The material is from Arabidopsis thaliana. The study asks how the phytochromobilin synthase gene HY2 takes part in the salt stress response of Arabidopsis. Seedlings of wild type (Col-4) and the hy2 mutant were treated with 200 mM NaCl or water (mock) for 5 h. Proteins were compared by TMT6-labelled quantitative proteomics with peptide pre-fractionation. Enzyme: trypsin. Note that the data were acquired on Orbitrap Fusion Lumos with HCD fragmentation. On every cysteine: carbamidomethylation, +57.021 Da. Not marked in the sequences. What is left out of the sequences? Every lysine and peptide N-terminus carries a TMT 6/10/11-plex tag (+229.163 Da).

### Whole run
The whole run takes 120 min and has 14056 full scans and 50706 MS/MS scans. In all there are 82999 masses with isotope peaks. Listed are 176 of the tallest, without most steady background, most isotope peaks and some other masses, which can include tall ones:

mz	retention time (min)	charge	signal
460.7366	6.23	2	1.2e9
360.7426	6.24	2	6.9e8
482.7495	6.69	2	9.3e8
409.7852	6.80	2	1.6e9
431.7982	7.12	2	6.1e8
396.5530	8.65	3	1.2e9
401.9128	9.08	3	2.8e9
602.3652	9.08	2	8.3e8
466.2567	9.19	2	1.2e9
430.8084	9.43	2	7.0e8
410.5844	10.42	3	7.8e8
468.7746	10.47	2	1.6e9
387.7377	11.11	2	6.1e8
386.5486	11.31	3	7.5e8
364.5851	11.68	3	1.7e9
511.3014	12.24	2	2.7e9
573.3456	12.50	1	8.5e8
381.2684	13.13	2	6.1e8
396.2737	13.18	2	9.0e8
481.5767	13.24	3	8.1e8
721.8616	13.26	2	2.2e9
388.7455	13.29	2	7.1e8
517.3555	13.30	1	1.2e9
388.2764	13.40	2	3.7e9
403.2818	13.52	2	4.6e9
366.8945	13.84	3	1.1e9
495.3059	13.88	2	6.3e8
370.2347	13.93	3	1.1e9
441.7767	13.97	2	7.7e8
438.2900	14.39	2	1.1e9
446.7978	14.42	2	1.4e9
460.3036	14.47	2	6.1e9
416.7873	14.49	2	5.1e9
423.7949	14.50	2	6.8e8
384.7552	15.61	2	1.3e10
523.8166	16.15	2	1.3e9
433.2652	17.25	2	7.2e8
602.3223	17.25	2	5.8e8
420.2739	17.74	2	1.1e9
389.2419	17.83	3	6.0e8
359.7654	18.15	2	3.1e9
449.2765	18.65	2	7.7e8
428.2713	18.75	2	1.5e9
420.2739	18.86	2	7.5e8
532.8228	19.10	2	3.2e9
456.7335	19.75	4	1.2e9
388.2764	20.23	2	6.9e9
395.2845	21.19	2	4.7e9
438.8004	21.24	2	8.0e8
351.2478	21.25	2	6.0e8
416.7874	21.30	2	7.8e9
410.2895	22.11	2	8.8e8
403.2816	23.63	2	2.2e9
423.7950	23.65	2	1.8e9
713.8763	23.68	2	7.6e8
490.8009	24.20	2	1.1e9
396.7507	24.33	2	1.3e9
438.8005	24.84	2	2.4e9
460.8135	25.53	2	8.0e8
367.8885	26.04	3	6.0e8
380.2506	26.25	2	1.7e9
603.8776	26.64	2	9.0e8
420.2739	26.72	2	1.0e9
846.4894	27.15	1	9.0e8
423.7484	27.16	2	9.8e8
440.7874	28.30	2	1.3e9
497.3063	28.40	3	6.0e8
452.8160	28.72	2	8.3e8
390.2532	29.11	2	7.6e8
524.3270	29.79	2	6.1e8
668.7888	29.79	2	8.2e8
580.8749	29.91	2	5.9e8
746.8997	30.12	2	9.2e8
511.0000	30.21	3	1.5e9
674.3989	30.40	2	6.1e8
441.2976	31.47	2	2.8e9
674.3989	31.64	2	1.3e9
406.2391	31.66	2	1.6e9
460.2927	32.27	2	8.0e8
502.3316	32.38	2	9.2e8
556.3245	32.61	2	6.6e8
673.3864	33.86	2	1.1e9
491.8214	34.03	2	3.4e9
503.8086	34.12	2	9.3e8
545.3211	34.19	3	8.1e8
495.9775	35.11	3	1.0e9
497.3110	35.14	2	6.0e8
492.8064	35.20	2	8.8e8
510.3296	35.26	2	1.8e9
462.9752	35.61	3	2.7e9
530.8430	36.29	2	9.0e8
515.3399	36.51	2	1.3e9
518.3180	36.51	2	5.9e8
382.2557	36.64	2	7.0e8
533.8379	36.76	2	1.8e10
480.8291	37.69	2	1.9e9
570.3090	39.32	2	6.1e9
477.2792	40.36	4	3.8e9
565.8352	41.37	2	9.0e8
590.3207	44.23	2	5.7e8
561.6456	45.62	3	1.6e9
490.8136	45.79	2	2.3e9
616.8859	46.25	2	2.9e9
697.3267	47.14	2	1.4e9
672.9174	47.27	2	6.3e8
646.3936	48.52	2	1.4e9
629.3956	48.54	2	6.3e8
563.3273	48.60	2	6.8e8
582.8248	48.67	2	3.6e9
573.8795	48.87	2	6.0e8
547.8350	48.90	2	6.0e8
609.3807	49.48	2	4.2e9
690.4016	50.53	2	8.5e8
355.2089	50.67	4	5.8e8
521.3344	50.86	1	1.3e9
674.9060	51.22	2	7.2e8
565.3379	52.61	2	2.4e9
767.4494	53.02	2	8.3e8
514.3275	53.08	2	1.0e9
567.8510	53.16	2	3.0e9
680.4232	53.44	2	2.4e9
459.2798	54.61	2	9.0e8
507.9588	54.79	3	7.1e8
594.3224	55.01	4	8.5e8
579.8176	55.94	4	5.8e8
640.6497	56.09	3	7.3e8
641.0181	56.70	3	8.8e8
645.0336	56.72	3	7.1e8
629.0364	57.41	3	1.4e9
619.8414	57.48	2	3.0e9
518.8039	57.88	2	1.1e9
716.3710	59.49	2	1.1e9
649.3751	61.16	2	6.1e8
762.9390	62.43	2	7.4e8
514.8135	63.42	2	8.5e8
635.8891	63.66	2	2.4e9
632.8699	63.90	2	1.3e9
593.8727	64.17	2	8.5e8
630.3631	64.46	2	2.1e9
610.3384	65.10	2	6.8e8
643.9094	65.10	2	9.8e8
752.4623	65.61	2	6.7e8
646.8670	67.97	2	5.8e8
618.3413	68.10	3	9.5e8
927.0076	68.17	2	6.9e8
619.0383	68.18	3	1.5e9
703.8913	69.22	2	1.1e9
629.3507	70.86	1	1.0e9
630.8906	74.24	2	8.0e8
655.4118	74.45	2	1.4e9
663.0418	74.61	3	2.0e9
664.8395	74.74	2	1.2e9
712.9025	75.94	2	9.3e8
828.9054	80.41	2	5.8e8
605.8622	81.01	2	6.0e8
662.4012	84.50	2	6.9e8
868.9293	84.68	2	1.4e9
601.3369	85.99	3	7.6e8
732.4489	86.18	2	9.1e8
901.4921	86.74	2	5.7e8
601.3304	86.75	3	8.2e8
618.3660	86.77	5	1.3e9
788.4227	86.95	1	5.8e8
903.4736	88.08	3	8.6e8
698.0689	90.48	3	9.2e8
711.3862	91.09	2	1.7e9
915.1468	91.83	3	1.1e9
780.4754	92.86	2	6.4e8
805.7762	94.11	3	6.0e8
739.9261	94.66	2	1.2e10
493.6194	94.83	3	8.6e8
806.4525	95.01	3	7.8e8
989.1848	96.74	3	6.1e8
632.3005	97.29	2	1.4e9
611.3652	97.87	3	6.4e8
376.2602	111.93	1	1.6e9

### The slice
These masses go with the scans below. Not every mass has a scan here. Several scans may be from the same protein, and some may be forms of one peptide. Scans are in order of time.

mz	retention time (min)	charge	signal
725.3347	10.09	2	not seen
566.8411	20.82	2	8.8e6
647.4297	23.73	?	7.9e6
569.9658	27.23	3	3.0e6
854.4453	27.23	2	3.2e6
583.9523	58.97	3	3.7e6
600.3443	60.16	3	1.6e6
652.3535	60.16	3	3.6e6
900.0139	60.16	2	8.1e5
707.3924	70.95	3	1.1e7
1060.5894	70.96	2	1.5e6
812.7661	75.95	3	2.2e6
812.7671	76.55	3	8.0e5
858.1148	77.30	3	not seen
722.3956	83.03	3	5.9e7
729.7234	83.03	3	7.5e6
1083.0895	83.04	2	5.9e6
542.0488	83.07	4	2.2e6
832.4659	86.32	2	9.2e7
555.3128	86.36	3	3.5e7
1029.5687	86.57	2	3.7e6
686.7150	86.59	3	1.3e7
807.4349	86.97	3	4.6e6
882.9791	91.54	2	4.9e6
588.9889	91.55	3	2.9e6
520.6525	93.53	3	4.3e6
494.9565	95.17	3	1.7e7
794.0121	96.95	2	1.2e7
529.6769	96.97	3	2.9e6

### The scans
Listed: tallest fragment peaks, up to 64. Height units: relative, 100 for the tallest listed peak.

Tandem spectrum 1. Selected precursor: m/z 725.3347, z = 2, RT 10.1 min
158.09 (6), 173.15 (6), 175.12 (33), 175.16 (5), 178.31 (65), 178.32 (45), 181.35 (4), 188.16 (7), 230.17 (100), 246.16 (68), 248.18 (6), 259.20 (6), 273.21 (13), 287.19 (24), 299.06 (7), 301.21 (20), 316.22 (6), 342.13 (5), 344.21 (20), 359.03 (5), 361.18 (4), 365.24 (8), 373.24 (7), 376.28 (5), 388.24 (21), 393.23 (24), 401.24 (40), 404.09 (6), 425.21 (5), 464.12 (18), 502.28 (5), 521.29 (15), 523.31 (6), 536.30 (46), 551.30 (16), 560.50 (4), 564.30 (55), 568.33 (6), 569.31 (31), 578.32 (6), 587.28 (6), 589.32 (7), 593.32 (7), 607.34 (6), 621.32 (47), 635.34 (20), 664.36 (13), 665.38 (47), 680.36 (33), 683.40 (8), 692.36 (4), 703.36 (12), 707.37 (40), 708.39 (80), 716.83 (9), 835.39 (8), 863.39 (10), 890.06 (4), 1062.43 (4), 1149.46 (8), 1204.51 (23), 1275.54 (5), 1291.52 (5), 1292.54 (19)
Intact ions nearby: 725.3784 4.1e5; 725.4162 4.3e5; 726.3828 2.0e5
Peak assignments: y1 = 175.12, y2 = 246.16, y3 = 361.18, y5 = 587.28, y9 = 1062.43, y10 = 1149.46, b1 = 301.21, b2 = 388.24, b3 = 502.28, b4 = 589.32, b5 = 703.36, b6 = 863.39, b9 = 1204.51, b10 = 1275.54, y1-NH3 = 158.09, a1 = 273.21, a6 = 835.39, prec-NH3++ = 716.83, PED internal = 342.13, whole tag = 230.17
Putative IDs:
* ASNSNCPEDAR: 99%

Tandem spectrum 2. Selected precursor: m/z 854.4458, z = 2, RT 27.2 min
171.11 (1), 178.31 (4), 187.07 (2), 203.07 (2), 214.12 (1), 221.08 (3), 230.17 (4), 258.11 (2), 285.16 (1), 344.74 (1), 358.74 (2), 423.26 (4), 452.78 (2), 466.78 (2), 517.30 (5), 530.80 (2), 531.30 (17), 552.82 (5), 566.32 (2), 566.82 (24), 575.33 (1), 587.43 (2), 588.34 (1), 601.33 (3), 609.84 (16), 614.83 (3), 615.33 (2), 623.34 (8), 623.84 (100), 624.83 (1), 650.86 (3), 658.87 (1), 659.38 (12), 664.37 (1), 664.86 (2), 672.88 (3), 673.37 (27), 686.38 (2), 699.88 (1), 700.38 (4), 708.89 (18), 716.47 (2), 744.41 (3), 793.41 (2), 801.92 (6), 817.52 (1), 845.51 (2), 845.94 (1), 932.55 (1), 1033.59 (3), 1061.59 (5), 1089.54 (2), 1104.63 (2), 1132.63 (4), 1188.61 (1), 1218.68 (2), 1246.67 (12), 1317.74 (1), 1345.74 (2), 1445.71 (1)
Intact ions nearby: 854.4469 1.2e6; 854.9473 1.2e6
Peak assignments: y2 = 221.08, b1 = 587.43, b2 = 716.47, b3 = 845.51, b4 = 932.55, b5 = 1061.59, b6 = 1132.63, b6++ = 566.82, b7 = 1246.67, b7++ = 623.84, b8 = 1345.74, b8++ = 673.37, b9++ = 708.89, b10++ = 744.41, b11++ = 801.92, y2-H2O = 203.07, b7-H2O++ = 614.83, b7-NH3++ = 615.33, b8-H2O++ = 664.37, b8-NH3++ = 664.86, b9-H2O++ = 699.88, b9-NH3++ = 700.38, b11-NH3++ = 793.41, a3 = 817.52, a5 = 1033.59, a6 = 1104.63, a7 = 1218.68, a8 = 1317.74, prec-NH3++ = 845.94, VA internal = 171.11, AD internal = 187.07, NV internal = 214.12, AAD internal = 258.11, ANV internal = 285.16, whole tag = 230.17
Putative IDs:
* KEESEANVAADS: 99%

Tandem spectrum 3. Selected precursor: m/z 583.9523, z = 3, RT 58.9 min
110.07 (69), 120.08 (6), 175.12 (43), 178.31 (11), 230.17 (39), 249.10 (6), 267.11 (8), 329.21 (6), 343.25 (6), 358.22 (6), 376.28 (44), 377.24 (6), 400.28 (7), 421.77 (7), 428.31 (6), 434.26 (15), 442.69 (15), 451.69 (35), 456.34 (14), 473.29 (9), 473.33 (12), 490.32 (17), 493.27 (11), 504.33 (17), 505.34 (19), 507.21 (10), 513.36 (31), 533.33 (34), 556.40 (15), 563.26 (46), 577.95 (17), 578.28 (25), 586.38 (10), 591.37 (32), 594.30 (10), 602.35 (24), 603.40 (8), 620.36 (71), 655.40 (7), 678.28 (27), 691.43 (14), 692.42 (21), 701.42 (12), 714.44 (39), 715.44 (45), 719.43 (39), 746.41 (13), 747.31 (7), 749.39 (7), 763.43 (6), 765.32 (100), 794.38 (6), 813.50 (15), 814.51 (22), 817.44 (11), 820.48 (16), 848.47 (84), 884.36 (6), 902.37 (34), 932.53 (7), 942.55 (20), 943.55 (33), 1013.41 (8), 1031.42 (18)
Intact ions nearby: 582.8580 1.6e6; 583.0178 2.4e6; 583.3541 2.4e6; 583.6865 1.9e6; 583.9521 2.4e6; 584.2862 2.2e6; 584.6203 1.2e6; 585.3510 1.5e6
Peak assignments: y1 = 175.12, y4 = 563.26, y5 = 678.28, y6 = 765.32, y7 = 902.37, y7++ = 451.69, y8 = 1031.42, b1 = 377.24, b2 = 434.26, b3 = 533.33, b4 = 620.36, b5 = 719.43, b6 = 848.47, b7++ = 493.27, b9++ = 594.30, y6-H2O = 747.31, y7-H2O = 884.36, y7-H2O++ = 442.69, y8-H2O = 1013.41, y8-H2O++ = 507.21, b4-H2O = 602.35, b5-H2O = 701.42, a3 = 505.34, a5 = 691.43, a6 = 820.48, prec-H2O+++ = 577.95, EH-H2O internal = 249.10, EH internal = 267.11, immonium H = 110.07, immonium F = 120.08, whole tag = 230.17, prec-H2O+++ iso1 = 578.28
Putative IDs:
* FGVSVEHSDSWDR: 99%

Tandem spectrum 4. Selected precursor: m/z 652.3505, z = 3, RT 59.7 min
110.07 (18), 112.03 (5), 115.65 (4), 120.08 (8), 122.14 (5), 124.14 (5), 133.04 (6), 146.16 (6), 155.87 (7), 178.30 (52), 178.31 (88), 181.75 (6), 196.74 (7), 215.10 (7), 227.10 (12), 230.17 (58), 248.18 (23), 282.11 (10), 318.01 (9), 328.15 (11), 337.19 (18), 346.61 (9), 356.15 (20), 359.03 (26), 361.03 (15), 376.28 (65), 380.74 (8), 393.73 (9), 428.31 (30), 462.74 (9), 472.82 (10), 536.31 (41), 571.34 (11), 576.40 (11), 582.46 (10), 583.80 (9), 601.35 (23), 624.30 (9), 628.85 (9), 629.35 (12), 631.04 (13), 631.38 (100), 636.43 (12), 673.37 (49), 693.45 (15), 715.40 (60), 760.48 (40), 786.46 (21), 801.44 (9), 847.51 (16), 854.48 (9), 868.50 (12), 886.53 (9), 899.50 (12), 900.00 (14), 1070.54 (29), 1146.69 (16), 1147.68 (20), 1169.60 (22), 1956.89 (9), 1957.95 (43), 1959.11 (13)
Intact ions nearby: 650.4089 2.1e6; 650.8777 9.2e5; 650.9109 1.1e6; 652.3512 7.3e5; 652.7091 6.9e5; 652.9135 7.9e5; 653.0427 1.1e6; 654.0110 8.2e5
Peak assignments: y1 = 376.28, y2 = 536.31, y3 = 673.37, y3++ = 337.19, y4 = 786.46, y4++ = 393.73, b4 = 601.35, b5 = 715.40, b8 = 1070.54, b9 = 1169.60, y5-NH3 = 868.50, PEE internal = 356.15, immonium H = 110.07, immonium C(cam) = 133.04, whole tag = 230.17
Putative IDs:
* NSGLNPEEVIHCK: 80%

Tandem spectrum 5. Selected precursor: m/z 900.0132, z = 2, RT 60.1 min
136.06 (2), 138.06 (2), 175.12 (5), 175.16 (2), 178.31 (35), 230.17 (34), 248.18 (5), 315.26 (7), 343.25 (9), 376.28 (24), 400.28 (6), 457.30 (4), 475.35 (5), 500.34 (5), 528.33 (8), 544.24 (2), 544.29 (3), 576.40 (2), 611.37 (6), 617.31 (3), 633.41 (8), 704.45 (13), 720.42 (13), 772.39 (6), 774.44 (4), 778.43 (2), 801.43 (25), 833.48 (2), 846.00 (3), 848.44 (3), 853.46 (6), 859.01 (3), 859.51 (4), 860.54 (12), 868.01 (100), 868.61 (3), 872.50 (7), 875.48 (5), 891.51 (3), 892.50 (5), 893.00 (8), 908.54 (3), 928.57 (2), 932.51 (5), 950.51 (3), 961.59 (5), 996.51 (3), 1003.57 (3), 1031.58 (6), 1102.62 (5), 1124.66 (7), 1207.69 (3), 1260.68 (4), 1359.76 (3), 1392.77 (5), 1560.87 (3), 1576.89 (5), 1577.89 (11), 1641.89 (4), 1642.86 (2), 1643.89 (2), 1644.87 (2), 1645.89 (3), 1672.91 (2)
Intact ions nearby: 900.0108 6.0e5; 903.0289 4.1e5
Peak assignments: y1 = 376.28, y2 = 475.35, y3 = 576.40, y4 = 633.41, y5 = 704.45, y7 = 860.54, y8 = 961.59, y9 = 1124.66, b1 = 343.25, b2 = 400.28, b3 = 457.30, b4 = 528.33, b8 = 996.51, y10-CH4SO = 1207.69, y13-CH4SO = 1392.77, b5-CH4SO = 611.37, b6-CH4SO = 774.44, b7-CH4SO = 875.48, b8-CH4SO = 932.51, b9-CH4SO = 1031.58, b10-CH4SO = 1102.62, b12-CH4SO = 1260.68, b13-CH4SO = 1359.76, a1 = 315.26, a4 = 500.34, prec-CH4SO++ = 868.01, prec-NH3++ = 891.51, whole tag = 230.17
Putative IDs:
* LGGAM(ox)YTGVAGTVK: 99%

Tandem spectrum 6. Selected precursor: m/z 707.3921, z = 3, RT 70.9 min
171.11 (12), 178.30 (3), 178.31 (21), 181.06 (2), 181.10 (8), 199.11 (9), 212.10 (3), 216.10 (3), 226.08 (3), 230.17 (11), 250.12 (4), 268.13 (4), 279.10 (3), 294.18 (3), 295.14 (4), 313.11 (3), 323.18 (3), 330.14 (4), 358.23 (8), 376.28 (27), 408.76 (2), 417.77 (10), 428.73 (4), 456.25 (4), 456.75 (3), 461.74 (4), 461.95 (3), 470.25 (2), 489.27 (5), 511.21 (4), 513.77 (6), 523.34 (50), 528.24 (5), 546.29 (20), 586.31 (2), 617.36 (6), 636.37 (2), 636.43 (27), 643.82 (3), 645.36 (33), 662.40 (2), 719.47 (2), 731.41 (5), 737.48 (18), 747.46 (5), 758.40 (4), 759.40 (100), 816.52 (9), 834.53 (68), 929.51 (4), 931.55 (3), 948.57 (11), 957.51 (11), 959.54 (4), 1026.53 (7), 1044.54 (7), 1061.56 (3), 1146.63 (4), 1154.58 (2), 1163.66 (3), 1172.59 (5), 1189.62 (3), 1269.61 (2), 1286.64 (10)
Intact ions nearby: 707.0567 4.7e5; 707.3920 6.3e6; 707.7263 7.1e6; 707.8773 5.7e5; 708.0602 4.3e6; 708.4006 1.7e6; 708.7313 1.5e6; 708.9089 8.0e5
Peak assignments: y1 = 376.28, y2 = 523.34, y3 = 636.43, y4 = 737.48, y5 = 834.53, y5++ = 417.77, y6 = 948.57, y8 = 1163.66, b1 = 358.23, b2 = 489.27, b3 = 546.29, b4 = 645.36, b5 = 759.40, b7 = 957.51, b8 = 1044.54, b9 = 1172.59, b10 = 1286.64, y4-H2O = 719.47, y5-H2O = 816.52, y5-H2O++ = 408.76, y6-NH3 = 931.55, y8-NH3 = 1146.63, b8-H2O = 1026.53, b9-H2O = 1154.58, b10-NH3 = 1269.61, a4 = 617.36, a5 = 731.41, a7 = 929.51, PT-CO internal = 171.11, PT-H2O internal = 181.10, PT internal = 199.11, NP internal = 212.10, SQ internal = 216.10, SQN internal = 330.14, PTSQN internal = 528.24, whole tag = 230.17
Putative IDs:
* QMGVNPTSQNPTLFK: 99%

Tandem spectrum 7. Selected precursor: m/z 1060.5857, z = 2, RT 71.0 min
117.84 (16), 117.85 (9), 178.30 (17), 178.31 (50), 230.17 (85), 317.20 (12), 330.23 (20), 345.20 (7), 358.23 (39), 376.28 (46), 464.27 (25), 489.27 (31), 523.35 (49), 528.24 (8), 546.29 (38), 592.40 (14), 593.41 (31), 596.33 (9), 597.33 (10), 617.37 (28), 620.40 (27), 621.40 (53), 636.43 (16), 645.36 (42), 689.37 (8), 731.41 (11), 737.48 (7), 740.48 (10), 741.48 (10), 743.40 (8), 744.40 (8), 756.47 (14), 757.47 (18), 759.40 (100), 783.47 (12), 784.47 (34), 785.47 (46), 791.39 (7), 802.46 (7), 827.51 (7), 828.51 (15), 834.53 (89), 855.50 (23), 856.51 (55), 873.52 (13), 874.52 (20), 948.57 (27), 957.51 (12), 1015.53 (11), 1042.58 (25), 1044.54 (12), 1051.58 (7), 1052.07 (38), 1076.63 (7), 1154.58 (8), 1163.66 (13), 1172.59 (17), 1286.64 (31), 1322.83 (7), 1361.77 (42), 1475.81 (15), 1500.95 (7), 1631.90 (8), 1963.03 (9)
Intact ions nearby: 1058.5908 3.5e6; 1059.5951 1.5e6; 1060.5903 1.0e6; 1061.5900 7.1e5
The same neutral mass as scan 6, in a different charge state and at about the same time. The peaks in common include that scan's b10, y1, y2, y3, y4, y5, y6 and y8.
Peak assignments: y1 = 376.28, y2 = 523.35, y3 = 636.43, y4 = 737.48, y5 = 834.53, y6 = 948.57, y7 = 1076.63, y8 = 1163.66, y10 = 1361.77, y11 = 1475.81, y13 = 1631.90, b1 = 358.23, b2 = 489.27, b3 = 546.29, b4 = 645.36, b5 = 759.40, b7 = 957.51, b8 = 1044.54, b9 = 1172.59, b10 = 1286.64, b9-H2O = 1154.58, a1 = 330.23, a4 = 617.37, a5 = 731.41, prec-H2O++ = 1051.58, prec-NH3++ = 1052.07, PTSQN internal = 528.24, whole tag = 230.17
Putative IDs:
* QMGVNPTSQNPTLFK: 99%

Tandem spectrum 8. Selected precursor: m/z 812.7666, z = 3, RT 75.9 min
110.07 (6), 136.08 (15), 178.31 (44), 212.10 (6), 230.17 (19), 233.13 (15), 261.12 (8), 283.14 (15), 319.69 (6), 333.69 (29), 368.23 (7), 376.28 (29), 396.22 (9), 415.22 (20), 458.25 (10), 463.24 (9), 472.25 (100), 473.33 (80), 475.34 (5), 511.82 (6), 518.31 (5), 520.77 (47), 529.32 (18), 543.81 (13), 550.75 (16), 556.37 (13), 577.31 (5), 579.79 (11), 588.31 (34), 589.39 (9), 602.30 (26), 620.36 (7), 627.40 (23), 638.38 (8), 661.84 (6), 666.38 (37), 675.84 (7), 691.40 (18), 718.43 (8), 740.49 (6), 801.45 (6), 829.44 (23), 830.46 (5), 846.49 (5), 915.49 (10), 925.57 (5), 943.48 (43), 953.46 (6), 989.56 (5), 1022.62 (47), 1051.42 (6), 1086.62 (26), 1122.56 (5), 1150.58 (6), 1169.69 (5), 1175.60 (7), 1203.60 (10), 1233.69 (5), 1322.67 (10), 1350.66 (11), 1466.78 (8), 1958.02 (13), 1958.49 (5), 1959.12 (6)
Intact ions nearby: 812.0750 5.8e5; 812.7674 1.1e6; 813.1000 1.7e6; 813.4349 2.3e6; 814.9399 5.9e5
Peak assignments: y1 = 376.28, y2 = 473.33, y3 = 620.36, y4 = 691.40, y8 = 989.56, y9 = 1086.62, y9++ = 543.81, y10 = 1233.69, b3 = 529.32, b4 = 666.38, b4++ = 333.69, b5 = 829.44, b5++ = 415.22, b6 = 943.48, b6++ = 472.25, b7++ = 520.77, b8 = 1203.60, b8++ = 602.30, b9 = 1350.66, b9++ = 675.84, y3-CH4SO = 556.37, y4-CH4SO = 627.40, y5-CH4SO = 740.49, y8-CH4SO = 925.57, y9-CH4SO = 1022.62, y9-CH4SO++ = 511.82, y10-CH4SO = 1169.69, b6-H2O++ = 463.24, a4 = 638.38, a5 = 801.45, a6 = 915.49, a8 = 1175.60, a9 = 1322.67, NP internal = 212.10, PY-CO internal = 233.13, PY internal = 261.12, PGGA internal = 283.14, PGGAI internal = 396.22, immonium H = 110.07, immonium Y = 136.08, whole tag = 230.17
Putative IDs:
* EGLHYNPYFPGGAIAM(ox)PK: 99%

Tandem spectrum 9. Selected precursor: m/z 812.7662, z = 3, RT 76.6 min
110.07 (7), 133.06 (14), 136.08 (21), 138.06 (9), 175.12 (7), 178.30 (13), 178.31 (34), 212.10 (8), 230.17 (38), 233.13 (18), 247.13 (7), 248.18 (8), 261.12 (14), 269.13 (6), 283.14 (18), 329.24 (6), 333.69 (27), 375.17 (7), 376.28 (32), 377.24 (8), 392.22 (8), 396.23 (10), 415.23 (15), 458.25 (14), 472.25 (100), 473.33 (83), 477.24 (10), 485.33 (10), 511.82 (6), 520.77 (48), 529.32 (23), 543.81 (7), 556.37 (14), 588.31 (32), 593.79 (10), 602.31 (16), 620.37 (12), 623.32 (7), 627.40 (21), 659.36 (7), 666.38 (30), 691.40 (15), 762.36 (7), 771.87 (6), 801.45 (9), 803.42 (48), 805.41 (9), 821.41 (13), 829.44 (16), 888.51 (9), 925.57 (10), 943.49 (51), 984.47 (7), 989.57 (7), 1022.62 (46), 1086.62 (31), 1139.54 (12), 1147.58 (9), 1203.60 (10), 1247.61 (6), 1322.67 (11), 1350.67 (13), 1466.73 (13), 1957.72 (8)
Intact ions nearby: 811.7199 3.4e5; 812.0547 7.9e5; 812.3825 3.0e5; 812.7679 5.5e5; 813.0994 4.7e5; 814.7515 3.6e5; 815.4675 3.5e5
The same precursor as scan 8. The peaks in common include that scan's b9, y1, y2, y3, y4, y8, y9 and y9++.
Peak assignments: y1 = 376.28, y2 = 473.33, y3 = 620.37, y4 = 691.40, y8 = 989.57, y9 = 1086.62, y9++ = 543.81, b3 = 529.32, b4 = 666.38, b4++ = 333.69, b5 = 829.44, b5++ = 415.23, b6 = 943.49, b6++ = 472.25, b7++ = 520.77, b8 = 1203.60, b8++ = 602.31, b9 = 1350.67, y3-CH4SO = 556.37, y4-CH4SO = 627.40, y8-CH4SO = 925.57, y9-CH4SO = 1022.62, y9-CH4SO++ = 511.82, b8-NH3++ = 593.79, a5 = 801.45, a9 = 1322.67, NP internal = 212.10, PY-CO internal = 233.13, PY internal = 261.12, PGGA internal = 283.14, YNP internal = 375.17, PGGAI internal = 396.23, immonium H = 110.07, immonium Y = 136.08, whole tag = 230.17
Putative IDs:
* EGLHYNPYFPGGAIAM(ox)PK: 99%

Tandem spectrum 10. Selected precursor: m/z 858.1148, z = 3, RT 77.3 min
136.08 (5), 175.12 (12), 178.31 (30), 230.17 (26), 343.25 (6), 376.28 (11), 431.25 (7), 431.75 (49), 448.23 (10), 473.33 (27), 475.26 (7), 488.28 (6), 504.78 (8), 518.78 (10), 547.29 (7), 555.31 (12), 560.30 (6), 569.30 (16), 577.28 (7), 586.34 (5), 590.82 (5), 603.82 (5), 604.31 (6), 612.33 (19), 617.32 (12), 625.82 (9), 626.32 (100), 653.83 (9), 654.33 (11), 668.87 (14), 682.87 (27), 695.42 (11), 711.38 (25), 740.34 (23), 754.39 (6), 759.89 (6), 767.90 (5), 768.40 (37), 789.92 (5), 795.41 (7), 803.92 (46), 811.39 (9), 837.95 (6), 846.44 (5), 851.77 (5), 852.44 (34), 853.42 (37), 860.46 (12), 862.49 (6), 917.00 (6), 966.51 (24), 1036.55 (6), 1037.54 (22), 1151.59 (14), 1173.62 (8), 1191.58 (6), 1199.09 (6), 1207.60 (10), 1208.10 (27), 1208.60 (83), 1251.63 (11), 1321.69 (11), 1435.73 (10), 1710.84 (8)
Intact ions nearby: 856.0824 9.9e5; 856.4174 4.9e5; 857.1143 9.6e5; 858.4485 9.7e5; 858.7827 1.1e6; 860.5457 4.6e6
Peak assignments: y1 = 175.12, y3 = 448.23, y4 = 577.28, y5 = 740.34, y6 = 853.42, y7 = 966.51, y8 = 1037.54, y9 = 1151.59, y10 = 1208.60, y11 = 1321.69, y12 = 1435.73, y15 = 1710.84, b3 = 862.49, b3++ = 431.75, b4++ = 475.26, b5 = 1036.55, b5++ = 518.78, b6++ = 569.30, b7 = 1251.63, b7++ = 626.32, b8++ = 682.87, b9++ = 711.38, b10++ = 768.40, b11++ = 803.92, b12++ = 860.46, b13++ = 917.00, y10-NH3 = 1191.58, b6-H2O++ = 560.30, b7-H2O++ = 617.32, b10-NH3++ = 759.89, b11-NH3++ = 795.41, prec-NH3+++ = 852.44, immonium Y = 136.08, whole tag = 230.17
Putative IDs:
* KCDSSTNIGNAILYECIR: 99%

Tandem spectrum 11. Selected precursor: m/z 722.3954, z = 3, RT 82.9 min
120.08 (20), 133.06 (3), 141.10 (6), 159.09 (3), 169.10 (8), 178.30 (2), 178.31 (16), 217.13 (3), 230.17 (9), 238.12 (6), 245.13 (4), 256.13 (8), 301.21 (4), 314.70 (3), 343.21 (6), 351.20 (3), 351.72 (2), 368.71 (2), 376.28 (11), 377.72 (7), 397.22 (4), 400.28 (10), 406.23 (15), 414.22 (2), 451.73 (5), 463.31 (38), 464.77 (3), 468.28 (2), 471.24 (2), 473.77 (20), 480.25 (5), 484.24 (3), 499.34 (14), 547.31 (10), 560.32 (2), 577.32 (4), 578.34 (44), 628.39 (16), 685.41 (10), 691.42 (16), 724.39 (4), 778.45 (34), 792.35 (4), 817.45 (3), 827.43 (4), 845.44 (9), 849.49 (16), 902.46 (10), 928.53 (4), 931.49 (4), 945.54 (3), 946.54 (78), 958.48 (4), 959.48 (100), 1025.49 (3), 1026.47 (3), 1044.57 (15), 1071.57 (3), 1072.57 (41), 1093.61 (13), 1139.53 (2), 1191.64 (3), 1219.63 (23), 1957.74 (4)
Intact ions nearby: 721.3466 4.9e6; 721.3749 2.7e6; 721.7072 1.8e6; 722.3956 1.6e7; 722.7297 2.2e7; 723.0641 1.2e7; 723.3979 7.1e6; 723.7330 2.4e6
Peak assignments: y1 = 376.28, y2 = 463.31, y3 = 578.34, y4 = 691.42, y5 = 778.45, y6 = 849.49, y7 = 946.54, y7++ = 473.77, y8 = 1093.61, y8++ = 547.31, b1 = 301.21, b2 = 400.28, b3 = 499.34, b4 = 628.39, b5 = 685.41, b6 = 845.44, b7 = 902.46, b8 = 959.48, b9 = 1072.57, b10 = 1219.63, y3-H2O = 560.32, y7-H2O = 928.53, y7-H2O++ = 464.77, b6-H2O = 827.43, a6 = 817.45, a8 = 931.49, a9 = 1044.57, a10 = 1191.64, PA-CO internal = 141.10, PA internal = 169.10, FP-CO internal = 217.13, PAS-H2O internal = 238.12, FP internal = 245.13, PAS internal = 256.13, PASID internal = 484.24, immonium F = 120.08, whole tag = 230.17
Putative IDs:
* AVVEGCGGIFPASIDSK: 99%
Another precursor seems to contribute: SPYFWDNPHDFEPER (3+, m/z 722.34): b3 = 577.32, b4 = 724.39, y6 = 792.35, b6 = 1025.49, y8 = 1026.47, b7 = 1139.53

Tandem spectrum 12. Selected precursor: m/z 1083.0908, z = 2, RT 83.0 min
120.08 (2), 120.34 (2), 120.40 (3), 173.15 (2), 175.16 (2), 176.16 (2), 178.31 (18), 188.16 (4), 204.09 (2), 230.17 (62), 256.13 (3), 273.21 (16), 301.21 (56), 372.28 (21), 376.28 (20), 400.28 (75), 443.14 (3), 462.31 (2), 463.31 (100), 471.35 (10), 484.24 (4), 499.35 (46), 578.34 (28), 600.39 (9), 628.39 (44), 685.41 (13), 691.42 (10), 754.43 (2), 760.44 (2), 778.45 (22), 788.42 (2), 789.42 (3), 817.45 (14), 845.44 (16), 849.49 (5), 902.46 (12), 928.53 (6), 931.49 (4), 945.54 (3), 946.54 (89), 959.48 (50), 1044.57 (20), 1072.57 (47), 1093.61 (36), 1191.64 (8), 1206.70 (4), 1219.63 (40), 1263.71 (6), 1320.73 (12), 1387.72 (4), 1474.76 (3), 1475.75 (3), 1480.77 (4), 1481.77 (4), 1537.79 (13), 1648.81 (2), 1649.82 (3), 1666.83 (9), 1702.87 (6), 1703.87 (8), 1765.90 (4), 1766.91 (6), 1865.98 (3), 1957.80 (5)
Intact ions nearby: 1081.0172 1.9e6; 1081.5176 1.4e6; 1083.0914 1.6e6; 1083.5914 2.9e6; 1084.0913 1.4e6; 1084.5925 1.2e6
The same neutral mass as scan 11, in a different charge state and at about the same time. Shared peaks include scan 11's y1, y2, y3, y4, y5, y6, y7 and y8.
Peak assignments: y1 = 376.28, y2 = 463.31, y3 = 578.34, y4 = 691.42, y5 = 778.45, y6 = 849.49, y7 = 946.54, y8 = 1093.61, y9 = 1206.70, y10 = 1263.71, y11 = 1320.73, y12 = 1480.77, y13 = 1537.79, y14 = 1666.83, y15 = 1765.90, b1 = 301.21, b2 = 400.28, b3 = 499.35, b4 = 628.39, b5 = 685.41, b6 = 845.44, b7 = 902.46, b8 = 959.48, b9 = 1072.57, b10 = 1219.63, b12 = 1387.72, b13 = 1474.76, b15 = 1702.87, y5-H2O = 760.44, y7-H2O = 928.53, y14-H2O = 1648.81, y14-NH3 = 1649.82, a1 = 273.21, a2 = 372.28, a3 = 471.35, a4 = 600.39, a6 = 817.45, a8 = 931.49, a9 = 1044.57, a10 = 1191.64, PAS internal = 256.13, PASID internal = 484.24, immonium F = 120.08, whole tag = 230.17, b13 iso1 = 1475.75, y12 iso1 = 1481.77, b15 iso1 = 1703.87, y15 iso1 = 1766.91
Putative IDs:
* AVVEGCGGIFPASIDSK: 99%

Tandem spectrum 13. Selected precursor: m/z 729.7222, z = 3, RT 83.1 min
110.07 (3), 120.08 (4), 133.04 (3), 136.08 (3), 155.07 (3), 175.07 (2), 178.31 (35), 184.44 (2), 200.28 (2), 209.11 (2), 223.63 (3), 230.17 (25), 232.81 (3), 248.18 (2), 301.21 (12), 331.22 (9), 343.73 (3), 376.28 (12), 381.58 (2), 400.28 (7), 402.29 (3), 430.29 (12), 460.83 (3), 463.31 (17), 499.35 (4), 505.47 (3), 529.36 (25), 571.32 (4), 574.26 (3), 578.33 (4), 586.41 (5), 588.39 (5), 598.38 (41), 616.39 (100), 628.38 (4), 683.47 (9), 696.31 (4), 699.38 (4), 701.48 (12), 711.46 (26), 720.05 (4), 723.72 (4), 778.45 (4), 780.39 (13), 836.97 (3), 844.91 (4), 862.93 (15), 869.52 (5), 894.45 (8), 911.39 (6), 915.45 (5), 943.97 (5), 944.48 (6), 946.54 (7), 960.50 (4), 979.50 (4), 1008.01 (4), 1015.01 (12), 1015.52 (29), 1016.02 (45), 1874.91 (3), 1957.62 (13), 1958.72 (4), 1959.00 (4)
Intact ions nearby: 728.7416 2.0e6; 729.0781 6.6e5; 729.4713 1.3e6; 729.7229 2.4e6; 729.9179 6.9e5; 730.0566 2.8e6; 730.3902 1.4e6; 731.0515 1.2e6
Peak assignments: nothing assigned
Putative IDs: no peptide assigned

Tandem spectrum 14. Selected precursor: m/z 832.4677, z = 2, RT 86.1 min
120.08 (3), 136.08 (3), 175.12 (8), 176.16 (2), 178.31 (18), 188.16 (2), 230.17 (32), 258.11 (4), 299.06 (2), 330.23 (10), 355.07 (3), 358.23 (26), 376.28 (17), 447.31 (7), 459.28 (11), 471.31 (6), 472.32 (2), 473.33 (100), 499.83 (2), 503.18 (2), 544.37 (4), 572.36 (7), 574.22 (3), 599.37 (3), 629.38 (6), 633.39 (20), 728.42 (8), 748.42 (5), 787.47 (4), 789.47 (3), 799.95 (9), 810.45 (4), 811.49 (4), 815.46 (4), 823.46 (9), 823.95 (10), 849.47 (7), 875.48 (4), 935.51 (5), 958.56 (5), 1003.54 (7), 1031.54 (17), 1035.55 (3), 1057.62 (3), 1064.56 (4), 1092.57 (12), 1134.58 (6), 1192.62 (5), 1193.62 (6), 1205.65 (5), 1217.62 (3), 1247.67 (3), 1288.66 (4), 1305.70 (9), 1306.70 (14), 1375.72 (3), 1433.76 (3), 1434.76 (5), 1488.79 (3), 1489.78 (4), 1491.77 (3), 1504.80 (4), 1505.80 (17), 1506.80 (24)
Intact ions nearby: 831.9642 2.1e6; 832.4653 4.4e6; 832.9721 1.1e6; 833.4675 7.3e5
Peak assignments: y1 = 376.28, y2 = 447.31, y3 = 633.39, y4 = 748.42, y5 = 849.47, y6 = 1035.55, y7 = 1092.57, y8 = 1205.65, y9 = 1306.70, b1 = 358.23, b2 = 459.28, b3 = 572.36, b4 = 629.38, b5 = 815.46, b7 = 1031.54, b8 = 1217.62, b9 = 1288.66, a1 = 330.23, a3 = 544.37, a5 = 787.47, a7 = 1003.54, prec-H2O++ = 823.46, prec-NH3++ = 823.95, whole tag = 230.17
Putative IDs:
* QTIGWTDWAK: 99%

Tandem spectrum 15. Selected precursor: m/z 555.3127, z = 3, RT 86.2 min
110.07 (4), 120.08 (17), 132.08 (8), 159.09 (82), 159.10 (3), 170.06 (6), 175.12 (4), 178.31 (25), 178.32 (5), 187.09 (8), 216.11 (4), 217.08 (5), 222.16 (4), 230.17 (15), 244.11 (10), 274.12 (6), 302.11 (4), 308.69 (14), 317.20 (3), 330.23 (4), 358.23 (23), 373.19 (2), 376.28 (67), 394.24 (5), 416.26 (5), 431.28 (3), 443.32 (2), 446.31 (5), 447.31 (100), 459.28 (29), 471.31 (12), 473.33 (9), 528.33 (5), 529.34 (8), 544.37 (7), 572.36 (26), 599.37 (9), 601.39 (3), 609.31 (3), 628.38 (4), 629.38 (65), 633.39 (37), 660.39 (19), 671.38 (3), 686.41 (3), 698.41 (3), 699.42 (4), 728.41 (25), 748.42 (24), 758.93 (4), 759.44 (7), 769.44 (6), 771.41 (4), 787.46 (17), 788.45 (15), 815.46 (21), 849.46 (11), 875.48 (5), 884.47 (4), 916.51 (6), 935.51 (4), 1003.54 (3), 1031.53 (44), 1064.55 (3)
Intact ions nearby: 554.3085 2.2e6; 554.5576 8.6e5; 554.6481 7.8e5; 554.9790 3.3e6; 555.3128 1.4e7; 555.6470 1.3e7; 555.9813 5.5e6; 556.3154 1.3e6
Same neutral mass as scan 14, in a different charge state and at about the same time. Recurring here: scan 14's b4, b5, b7, y1, y2, y3, y4 and y5.
Peak assignments: y1 = 376.28, y2 = 447.31, y3 = 633.39, y3++ = 317.20, y4 = 748.42, y5 = 849.46, b1 = 358.23, b2 = 459.28, b3 = 572.36, b4 = 629.38, b5 = 815.46, b6 = 916.51, b7 = 1031.53, y3-NH3++ = 308.69, a1 = 330.23, a2 = 431.28, a3 = 544.37, a4 = 601.39, GW-CO internal = 216.11, TD internal = 217.08, GW internal = 244.11, DW-CO internal = 274.12, DW internal = 302.11, immonium W = 159.09, whole tag = 230.17
Putative IDs:
* QTIGWTDWAK: 99%
Another precursor seems to contribute: QIQEFQMIQIR (3+, m/z 554.98): y1 = 175.12, y3 = 416.26, b2 = 471.31, y4 = 529.34, b3 = 599.37, y5 = 660.39, b4 = 728.41, y6 = 788.45, b5 = 875.48, y7 = 935.51, b6 = 1003.54, y8 = 1064.55

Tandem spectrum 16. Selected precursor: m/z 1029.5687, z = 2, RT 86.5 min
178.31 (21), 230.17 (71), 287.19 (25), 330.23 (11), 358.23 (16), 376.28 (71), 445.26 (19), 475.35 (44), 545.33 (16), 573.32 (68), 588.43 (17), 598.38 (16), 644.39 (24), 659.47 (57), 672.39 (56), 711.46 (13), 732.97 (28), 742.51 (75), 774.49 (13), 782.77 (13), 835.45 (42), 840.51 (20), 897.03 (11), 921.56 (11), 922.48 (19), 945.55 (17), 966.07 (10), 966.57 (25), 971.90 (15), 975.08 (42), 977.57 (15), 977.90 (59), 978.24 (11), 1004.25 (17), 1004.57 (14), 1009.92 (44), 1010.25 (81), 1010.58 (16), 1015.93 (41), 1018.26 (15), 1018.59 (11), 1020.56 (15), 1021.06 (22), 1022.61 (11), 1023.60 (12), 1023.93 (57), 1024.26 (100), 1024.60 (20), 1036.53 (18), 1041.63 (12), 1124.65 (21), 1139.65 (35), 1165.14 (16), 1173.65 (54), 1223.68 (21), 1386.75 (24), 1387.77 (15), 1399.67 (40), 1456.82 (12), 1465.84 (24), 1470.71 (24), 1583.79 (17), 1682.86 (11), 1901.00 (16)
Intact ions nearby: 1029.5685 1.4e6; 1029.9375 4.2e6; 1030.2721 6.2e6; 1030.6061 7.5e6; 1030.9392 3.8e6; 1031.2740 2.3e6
Peak assignments: y1 = 376.28, y2 = 475.35, y3 = 588.43, y4 = 659.47, y5 = 774.49, y6 = 921.56, y7 = 1022.61, y9 = 1223.68, y10 = 1386.75, b1 = 287.19, b2 = 358.23, b3 = 445.26, b4 = 573.32, b5 = 672.39, b6 = 835.45, b7 = 922.48, b8 = 1036.53, b11 = 1399.67, b12 = 1470.71, b13 = 1583.79, b14 = 1682.86, a2 = 330.23, a4 = 545.33, a5 = 644.39, prec-H2O++ = 1020.56, prec-NH3++ = 1021.06, whole tag = 230.17
Putative IDs:
* GASQVYSNTFDAIVK: 99%

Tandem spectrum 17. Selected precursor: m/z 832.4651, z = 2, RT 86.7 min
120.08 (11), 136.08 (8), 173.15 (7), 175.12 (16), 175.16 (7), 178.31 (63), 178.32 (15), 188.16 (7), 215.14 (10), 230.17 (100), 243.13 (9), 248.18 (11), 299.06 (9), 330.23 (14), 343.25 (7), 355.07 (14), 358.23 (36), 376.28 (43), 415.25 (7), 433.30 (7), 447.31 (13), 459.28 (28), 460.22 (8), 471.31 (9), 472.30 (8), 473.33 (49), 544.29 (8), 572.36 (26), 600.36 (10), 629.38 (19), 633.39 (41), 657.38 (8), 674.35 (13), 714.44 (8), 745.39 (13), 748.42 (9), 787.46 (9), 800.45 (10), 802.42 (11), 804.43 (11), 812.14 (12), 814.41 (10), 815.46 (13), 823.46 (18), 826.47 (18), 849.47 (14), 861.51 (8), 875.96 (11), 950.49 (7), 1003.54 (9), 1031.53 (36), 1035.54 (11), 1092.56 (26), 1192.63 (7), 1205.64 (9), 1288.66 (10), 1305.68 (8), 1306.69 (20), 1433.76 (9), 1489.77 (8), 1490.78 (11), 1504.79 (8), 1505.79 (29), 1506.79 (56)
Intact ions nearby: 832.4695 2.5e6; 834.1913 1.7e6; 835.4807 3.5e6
Same neutral mass as scan 15, in a different charge state and at about the same time. Shared peaks include scan 15's b4, b5, b7, y1, y2, y3, y4 and y5.
Peak assignments: y1 = 376.28, y2 = 447.31, y3 = 633.39, y4 = 748.42, y5 = 849.47, y6 = 1035.54, y7 = 1092.56, y8 = 1205.64, y9 = 1306.69, b1 = 358.23, b2 = 459.28, b3 = 572.36, b4 = 629.38, b5 = 815.46, b7 = 1031.53, b9 = 1288.66, a1 = 330.23, a5 = 787.46, a7 = 1003.54, prec-H2O++ = 823.46, whole tag = 230.17
Putative IDs:
* QTIGWTDWAK: 99%

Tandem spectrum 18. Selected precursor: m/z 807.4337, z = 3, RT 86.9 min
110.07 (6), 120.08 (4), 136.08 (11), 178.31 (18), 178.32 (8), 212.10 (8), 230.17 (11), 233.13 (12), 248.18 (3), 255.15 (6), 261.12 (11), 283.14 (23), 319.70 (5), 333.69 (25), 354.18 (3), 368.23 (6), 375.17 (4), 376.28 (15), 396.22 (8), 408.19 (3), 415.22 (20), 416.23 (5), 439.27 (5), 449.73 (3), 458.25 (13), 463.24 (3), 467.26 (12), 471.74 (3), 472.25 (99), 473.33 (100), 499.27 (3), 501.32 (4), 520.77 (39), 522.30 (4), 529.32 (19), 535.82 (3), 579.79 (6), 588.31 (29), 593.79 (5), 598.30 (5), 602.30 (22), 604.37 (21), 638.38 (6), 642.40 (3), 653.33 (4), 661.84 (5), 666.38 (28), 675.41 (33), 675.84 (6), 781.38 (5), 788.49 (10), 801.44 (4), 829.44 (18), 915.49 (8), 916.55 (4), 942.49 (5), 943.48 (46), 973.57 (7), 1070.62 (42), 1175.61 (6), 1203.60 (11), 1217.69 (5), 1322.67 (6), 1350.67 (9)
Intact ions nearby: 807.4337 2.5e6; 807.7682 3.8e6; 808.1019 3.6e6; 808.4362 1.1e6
Against scan 9, the neutral mass is about 16.00 Da lighter. Recurring here: that scan's b6, b6++, b7++, b8, b8++, b9, y1 and y2. Moved by the same mass, divided by the ion's charge: scan 9's y3 to 604.37, y4 to 675.41, y8 to 973.57, y9 to 1070.62, y9++ to 535.82.
Peak assignments: y1 = 376.28, y2 = 473.33, y3 = 604.37, y4 = 675.41, y5 = 788.49, y7 = 916.55, y8 = 973.57, y9 = 1070.62, y9++ = 535.82, y10 = 1217.69, b2 = 416.23, b3 = 529.32, b4 = 666.38, b4++ = 333.69, b5 = 829.44, b5++ = 415.22, b6 = 943.48, b6++ = 472.25, b7++ = 520.77, b8 = 1203.60, b8++ = 602.30, b9 = 1350.67, b9++ = 675.84, b12++ = 781.38, b6-H2O++ = 463.24, b8-NH3++ = 593.79, a3 = 501.32, a4 = 638.38, a5 = 801.44, a6 = 915.49, a8 = 1175.61, a9 = 1322.67, NP internal = 212.10, PY-CO internal = 233.13, PY internal = 261.12, PGGA internal = 283.14, YNP internal = 375.17, PGGAI internal = 396.22, PYF internal = 408.19, PGGAIA internal = 467.26, immonium H = 110.07, immonium F = 120.08, immonium Y = 136.08, whole tag = 230.17
Putative IDs:
* EGLHYNPYFPGGAIAMPK: 99%

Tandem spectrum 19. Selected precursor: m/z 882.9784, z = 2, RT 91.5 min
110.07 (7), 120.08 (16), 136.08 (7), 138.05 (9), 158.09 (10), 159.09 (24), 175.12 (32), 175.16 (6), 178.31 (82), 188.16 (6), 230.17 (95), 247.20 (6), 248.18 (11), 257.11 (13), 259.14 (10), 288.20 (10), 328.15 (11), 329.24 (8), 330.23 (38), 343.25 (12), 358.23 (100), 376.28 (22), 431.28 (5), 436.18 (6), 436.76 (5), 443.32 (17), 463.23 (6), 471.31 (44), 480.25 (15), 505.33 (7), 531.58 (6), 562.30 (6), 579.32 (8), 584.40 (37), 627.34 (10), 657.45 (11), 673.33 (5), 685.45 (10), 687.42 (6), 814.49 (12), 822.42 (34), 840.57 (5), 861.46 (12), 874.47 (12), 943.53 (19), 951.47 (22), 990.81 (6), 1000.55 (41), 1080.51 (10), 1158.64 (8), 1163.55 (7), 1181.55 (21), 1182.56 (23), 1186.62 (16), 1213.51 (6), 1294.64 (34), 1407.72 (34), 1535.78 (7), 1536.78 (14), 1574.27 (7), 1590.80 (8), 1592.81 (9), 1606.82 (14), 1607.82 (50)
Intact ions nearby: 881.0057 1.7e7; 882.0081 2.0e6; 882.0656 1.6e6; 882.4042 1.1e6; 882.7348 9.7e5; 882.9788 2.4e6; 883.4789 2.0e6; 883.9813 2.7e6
Peak assignments: y1 = 175.12, y4 = 480.25, y5 = 579.32, y7 = 822.42, y8 = 951.47, y9 = 1080.51, y10 = 1181.55, y11 = 1294.64, y12 = 1407.72, b1 = 358.23, b2 = 471.31, b3 = 584.40, b4 = 685.45, b5 = 814.49, b6 = 943.53, b7 = 1000.55, b8 = 1186.62, y1-NH3 = 158.09, y2-NH3 = 259.14, y4-NH3 = 463.23, y5-NH3 = 562.30, y10-H2O = 1163.55, a1 = 330.23, a2 = 443.32, a4 = 657.45, a8 = 1158.64, prec-NH3++ = 874.47, immonium F = 120.08, immonium W = 159.09, whole tag = 230.17, y10 iso1 = 1182.56
Putative IDs:
* QILTEEGWVGFTR: 99%

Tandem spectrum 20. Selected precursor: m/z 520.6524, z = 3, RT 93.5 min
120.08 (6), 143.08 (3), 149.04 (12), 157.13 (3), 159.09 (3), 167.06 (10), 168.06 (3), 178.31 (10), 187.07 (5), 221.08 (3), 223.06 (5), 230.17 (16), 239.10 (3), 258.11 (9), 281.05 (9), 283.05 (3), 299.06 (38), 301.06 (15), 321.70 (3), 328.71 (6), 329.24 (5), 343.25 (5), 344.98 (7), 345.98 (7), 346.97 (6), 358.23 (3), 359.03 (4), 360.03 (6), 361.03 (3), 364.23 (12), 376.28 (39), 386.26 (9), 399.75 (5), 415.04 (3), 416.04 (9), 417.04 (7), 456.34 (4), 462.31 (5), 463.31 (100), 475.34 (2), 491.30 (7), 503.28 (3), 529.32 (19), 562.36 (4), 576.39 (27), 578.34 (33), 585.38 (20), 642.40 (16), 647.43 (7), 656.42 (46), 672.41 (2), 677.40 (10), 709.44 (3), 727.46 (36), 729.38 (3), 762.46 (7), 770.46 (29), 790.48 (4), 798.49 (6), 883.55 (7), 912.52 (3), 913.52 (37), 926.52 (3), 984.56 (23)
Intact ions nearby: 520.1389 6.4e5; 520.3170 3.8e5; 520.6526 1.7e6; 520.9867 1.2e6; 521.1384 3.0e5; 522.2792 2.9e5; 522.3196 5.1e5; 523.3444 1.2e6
Peak assignments: y1 = 376.28, y2 = 463.31, y3 = 576.39, y4 = 647.43, y5 = 762.46, b1 = 343.25, b2 = 456.34, b3 = 585.38, b4 = 656.42, b5 = 727.46, b6 = 798.49, b7 = 913.52, b8 = 984.56, b5-H2O = 709.44, AA internal = 143.08, AD internal = 187.07, AAD internal = 258.11, whole tag = 230.17
Putative IDs:
* LLEAAADAISK: 99%

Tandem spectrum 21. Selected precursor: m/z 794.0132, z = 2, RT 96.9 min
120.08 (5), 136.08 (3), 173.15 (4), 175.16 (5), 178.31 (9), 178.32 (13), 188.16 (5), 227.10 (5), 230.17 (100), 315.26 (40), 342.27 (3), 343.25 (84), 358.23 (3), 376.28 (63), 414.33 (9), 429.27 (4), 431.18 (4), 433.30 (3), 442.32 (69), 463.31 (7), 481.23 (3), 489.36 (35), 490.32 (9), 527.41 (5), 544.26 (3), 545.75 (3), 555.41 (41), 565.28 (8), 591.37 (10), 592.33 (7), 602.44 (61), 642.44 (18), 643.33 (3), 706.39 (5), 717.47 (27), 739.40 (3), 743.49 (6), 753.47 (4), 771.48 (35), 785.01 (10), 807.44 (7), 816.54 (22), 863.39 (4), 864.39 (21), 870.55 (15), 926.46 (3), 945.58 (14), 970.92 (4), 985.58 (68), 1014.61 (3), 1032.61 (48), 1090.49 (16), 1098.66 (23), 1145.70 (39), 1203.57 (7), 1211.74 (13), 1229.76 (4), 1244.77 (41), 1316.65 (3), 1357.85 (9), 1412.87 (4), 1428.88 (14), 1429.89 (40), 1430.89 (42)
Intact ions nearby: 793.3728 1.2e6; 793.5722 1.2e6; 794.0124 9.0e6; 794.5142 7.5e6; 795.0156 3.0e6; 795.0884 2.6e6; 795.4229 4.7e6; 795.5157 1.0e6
Peak assignments: y1 = 376.28, y2 = 489.36, y3 = 602.44, y4 = 717.47, y5 = 816.54, y6 = 945.58, y7 = 1032.61, y8 = 1145.70, y9 = 1244.77, b1 = 343.25, b2 = 442.32, b3 = 555.41, b4 = 642.44, b5 = 771.48, b6 = 870.55, b7 = 985.58, b8 = 1098.66, b9 = 1211.74, y7-H2O = 1014.61, b5-H2O = 753.47, a1 = 315.26, a2 = 414.33, a3 = 527.41, a5 = 743.49, prec-H2O++ = 785.01, SEVD internal = 431.18, whole tag = 230.17
Putative IDs:
* IVLSEVDILK: 99%

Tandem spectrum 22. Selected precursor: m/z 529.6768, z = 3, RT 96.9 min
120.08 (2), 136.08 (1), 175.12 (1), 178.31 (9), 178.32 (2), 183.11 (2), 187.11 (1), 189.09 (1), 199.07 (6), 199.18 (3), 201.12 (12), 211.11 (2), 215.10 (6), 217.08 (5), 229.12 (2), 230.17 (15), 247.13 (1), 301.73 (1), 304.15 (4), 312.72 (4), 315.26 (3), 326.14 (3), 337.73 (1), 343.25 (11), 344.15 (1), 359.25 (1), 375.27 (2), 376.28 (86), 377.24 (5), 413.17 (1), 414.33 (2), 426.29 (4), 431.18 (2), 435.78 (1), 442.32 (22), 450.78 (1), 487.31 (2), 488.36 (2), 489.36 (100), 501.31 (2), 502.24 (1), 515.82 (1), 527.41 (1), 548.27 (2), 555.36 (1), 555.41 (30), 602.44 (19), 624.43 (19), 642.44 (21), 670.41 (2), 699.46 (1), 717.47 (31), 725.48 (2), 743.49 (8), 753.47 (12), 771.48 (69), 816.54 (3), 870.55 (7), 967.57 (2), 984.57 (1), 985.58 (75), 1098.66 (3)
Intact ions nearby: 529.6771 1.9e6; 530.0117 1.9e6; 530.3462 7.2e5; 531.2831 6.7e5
Same neutral mass as scan 21, in a different charge state and at about the same time. The peaks in common include that scan's b6, b7, b8, y1, y2, y3, y4 and y5.
Peak assignments: y1 = 376.28, y2 = 489.36, y3 = 602.44, y3++ = 301.73, y4 = 717.47, y5 = 816.54, b1 = 343.25, b2 = 442.32, b3 = 555.41, b4 = 642.44, b5 = 771.48, b6 = 870.55, b7 = 985.58, b8 = 1098.66, y1-NH3 = 359.25, y4-H2O = 699.46, b4-H2O = 624.43, b5-H2O = 753.47, b7-H2O = 967.57, a1 = 315.26, a2 = 414.33, a3 = 527.41, a5 = 743.49, LS-H2O internal = 183.11, VD-CO internal = 187.11, SE-CO internal = 189.09, SE-H2O internal = 199.07, LS internal = 201.12, EV-H2O internal = 211.11, VD internal = 215.10, SE internal = 217.08, EV internal = 229.12, EVD-H2O internal = 326.14, EVD internal = 344.15, SEVD internal = 431.18, whole tag = 230.17
Putative IDs:
* IVLSEVDILK: 99%

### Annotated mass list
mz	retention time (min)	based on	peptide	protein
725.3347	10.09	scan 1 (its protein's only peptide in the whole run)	ASNSNCPEDAR	hypothetical protein (A0A7G2EJI8) (rests on one peptide)
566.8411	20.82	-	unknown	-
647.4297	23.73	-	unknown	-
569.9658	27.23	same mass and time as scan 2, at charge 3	KEESEANVAADS	MFL1
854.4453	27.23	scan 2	KEESEANVAADS	MFL1
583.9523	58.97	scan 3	FGVSVEHSDSWDR	At2g45300
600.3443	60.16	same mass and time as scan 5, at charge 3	LGGAM(ox)YTGVAGTVK	MFL1
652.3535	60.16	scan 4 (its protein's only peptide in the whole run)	NSGLNPEEVIHCK (uncertain)	HXXXD-type acyl-transferase family protein (A0A5S9YI09), if the peptide is right (rests on one peptide)
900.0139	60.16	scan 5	LGGAM(ox)YTGVAGTVK	MFL1
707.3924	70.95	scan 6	QMGVNPTSQNPTLFK	At1g31730
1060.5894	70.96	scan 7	QMGVNPTSQNPTLFK	At1g31730
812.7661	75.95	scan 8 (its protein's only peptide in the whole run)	EGLHYNPYFPGGAIAM(ox)PK	CYC1-1 (or a close relative) (rests on one peptide)
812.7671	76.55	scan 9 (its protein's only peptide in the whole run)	EGLHYNPYFPGGAIAM(ox)PK	CYC1-1 (or a close relative) (rests on one peptide)
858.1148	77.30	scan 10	KCDSSTNIGNAILYECIR	At1g31730
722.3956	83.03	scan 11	AVVEGCGGIFPASIDSK	At2g45300
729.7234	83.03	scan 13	unknown	-
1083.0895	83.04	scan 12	AVVEGCGGIFPASIDSK	At2g45300
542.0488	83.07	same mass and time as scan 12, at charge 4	AVVEGCGGIFPASIDSK	At2g45300
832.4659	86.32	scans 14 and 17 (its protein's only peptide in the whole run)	QTIGWTDWAK	DIT1 (rests on one peptide)
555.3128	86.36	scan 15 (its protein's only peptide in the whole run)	QTIGWTDWAK	DIT1 (rests on one peptide)
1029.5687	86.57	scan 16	GASQVYSNTFDAIVK	MFL1
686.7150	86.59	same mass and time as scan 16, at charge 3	GASQVYSNTFDAIVK	MFL1
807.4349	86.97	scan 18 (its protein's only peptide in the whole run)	EGLHYNPYFPGGAIAMPK	CYC1-1 (or a close relative) (rests on one peptide)
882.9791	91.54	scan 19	QILTEEGWVGFTR	MFL1
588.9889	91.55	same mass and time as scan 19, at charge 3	QILTEEGWVGFTR	MFL1
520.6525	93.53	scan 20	LLEAAADAISK	At1g31730
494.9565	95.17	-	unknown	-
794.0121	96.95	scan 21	IVLSEVDILK	At1g31730
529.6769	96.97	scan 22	IVLSEVDILK	At1g31730

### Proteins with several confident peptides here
- Scans 2, 5, 16 and 19: 4 peptides of Protein MITOFERRINLIKE 1, chloroplastic (MFL1, Q9FHX2). These scans cover residues 146-160, 340-366 and 401-412 of its 412 residues.
- Scans 3, 11 and 12: 2 peptides of 3-phosphoshikimate 1-carboxyvinyltransferase, chloroplastic (At2g45300, P05466). These scans cover residues 150-166 and 296-308 of its 520 residues.
- Scans 6, 7, 10, 20, 21 and 22: 4 peptides of AP-4 complex subunit epsilon (At1g31730, Q8L7A9). These scans cover residues 44-53, 294-311, 322-332 and 920-934 of its 938 residues.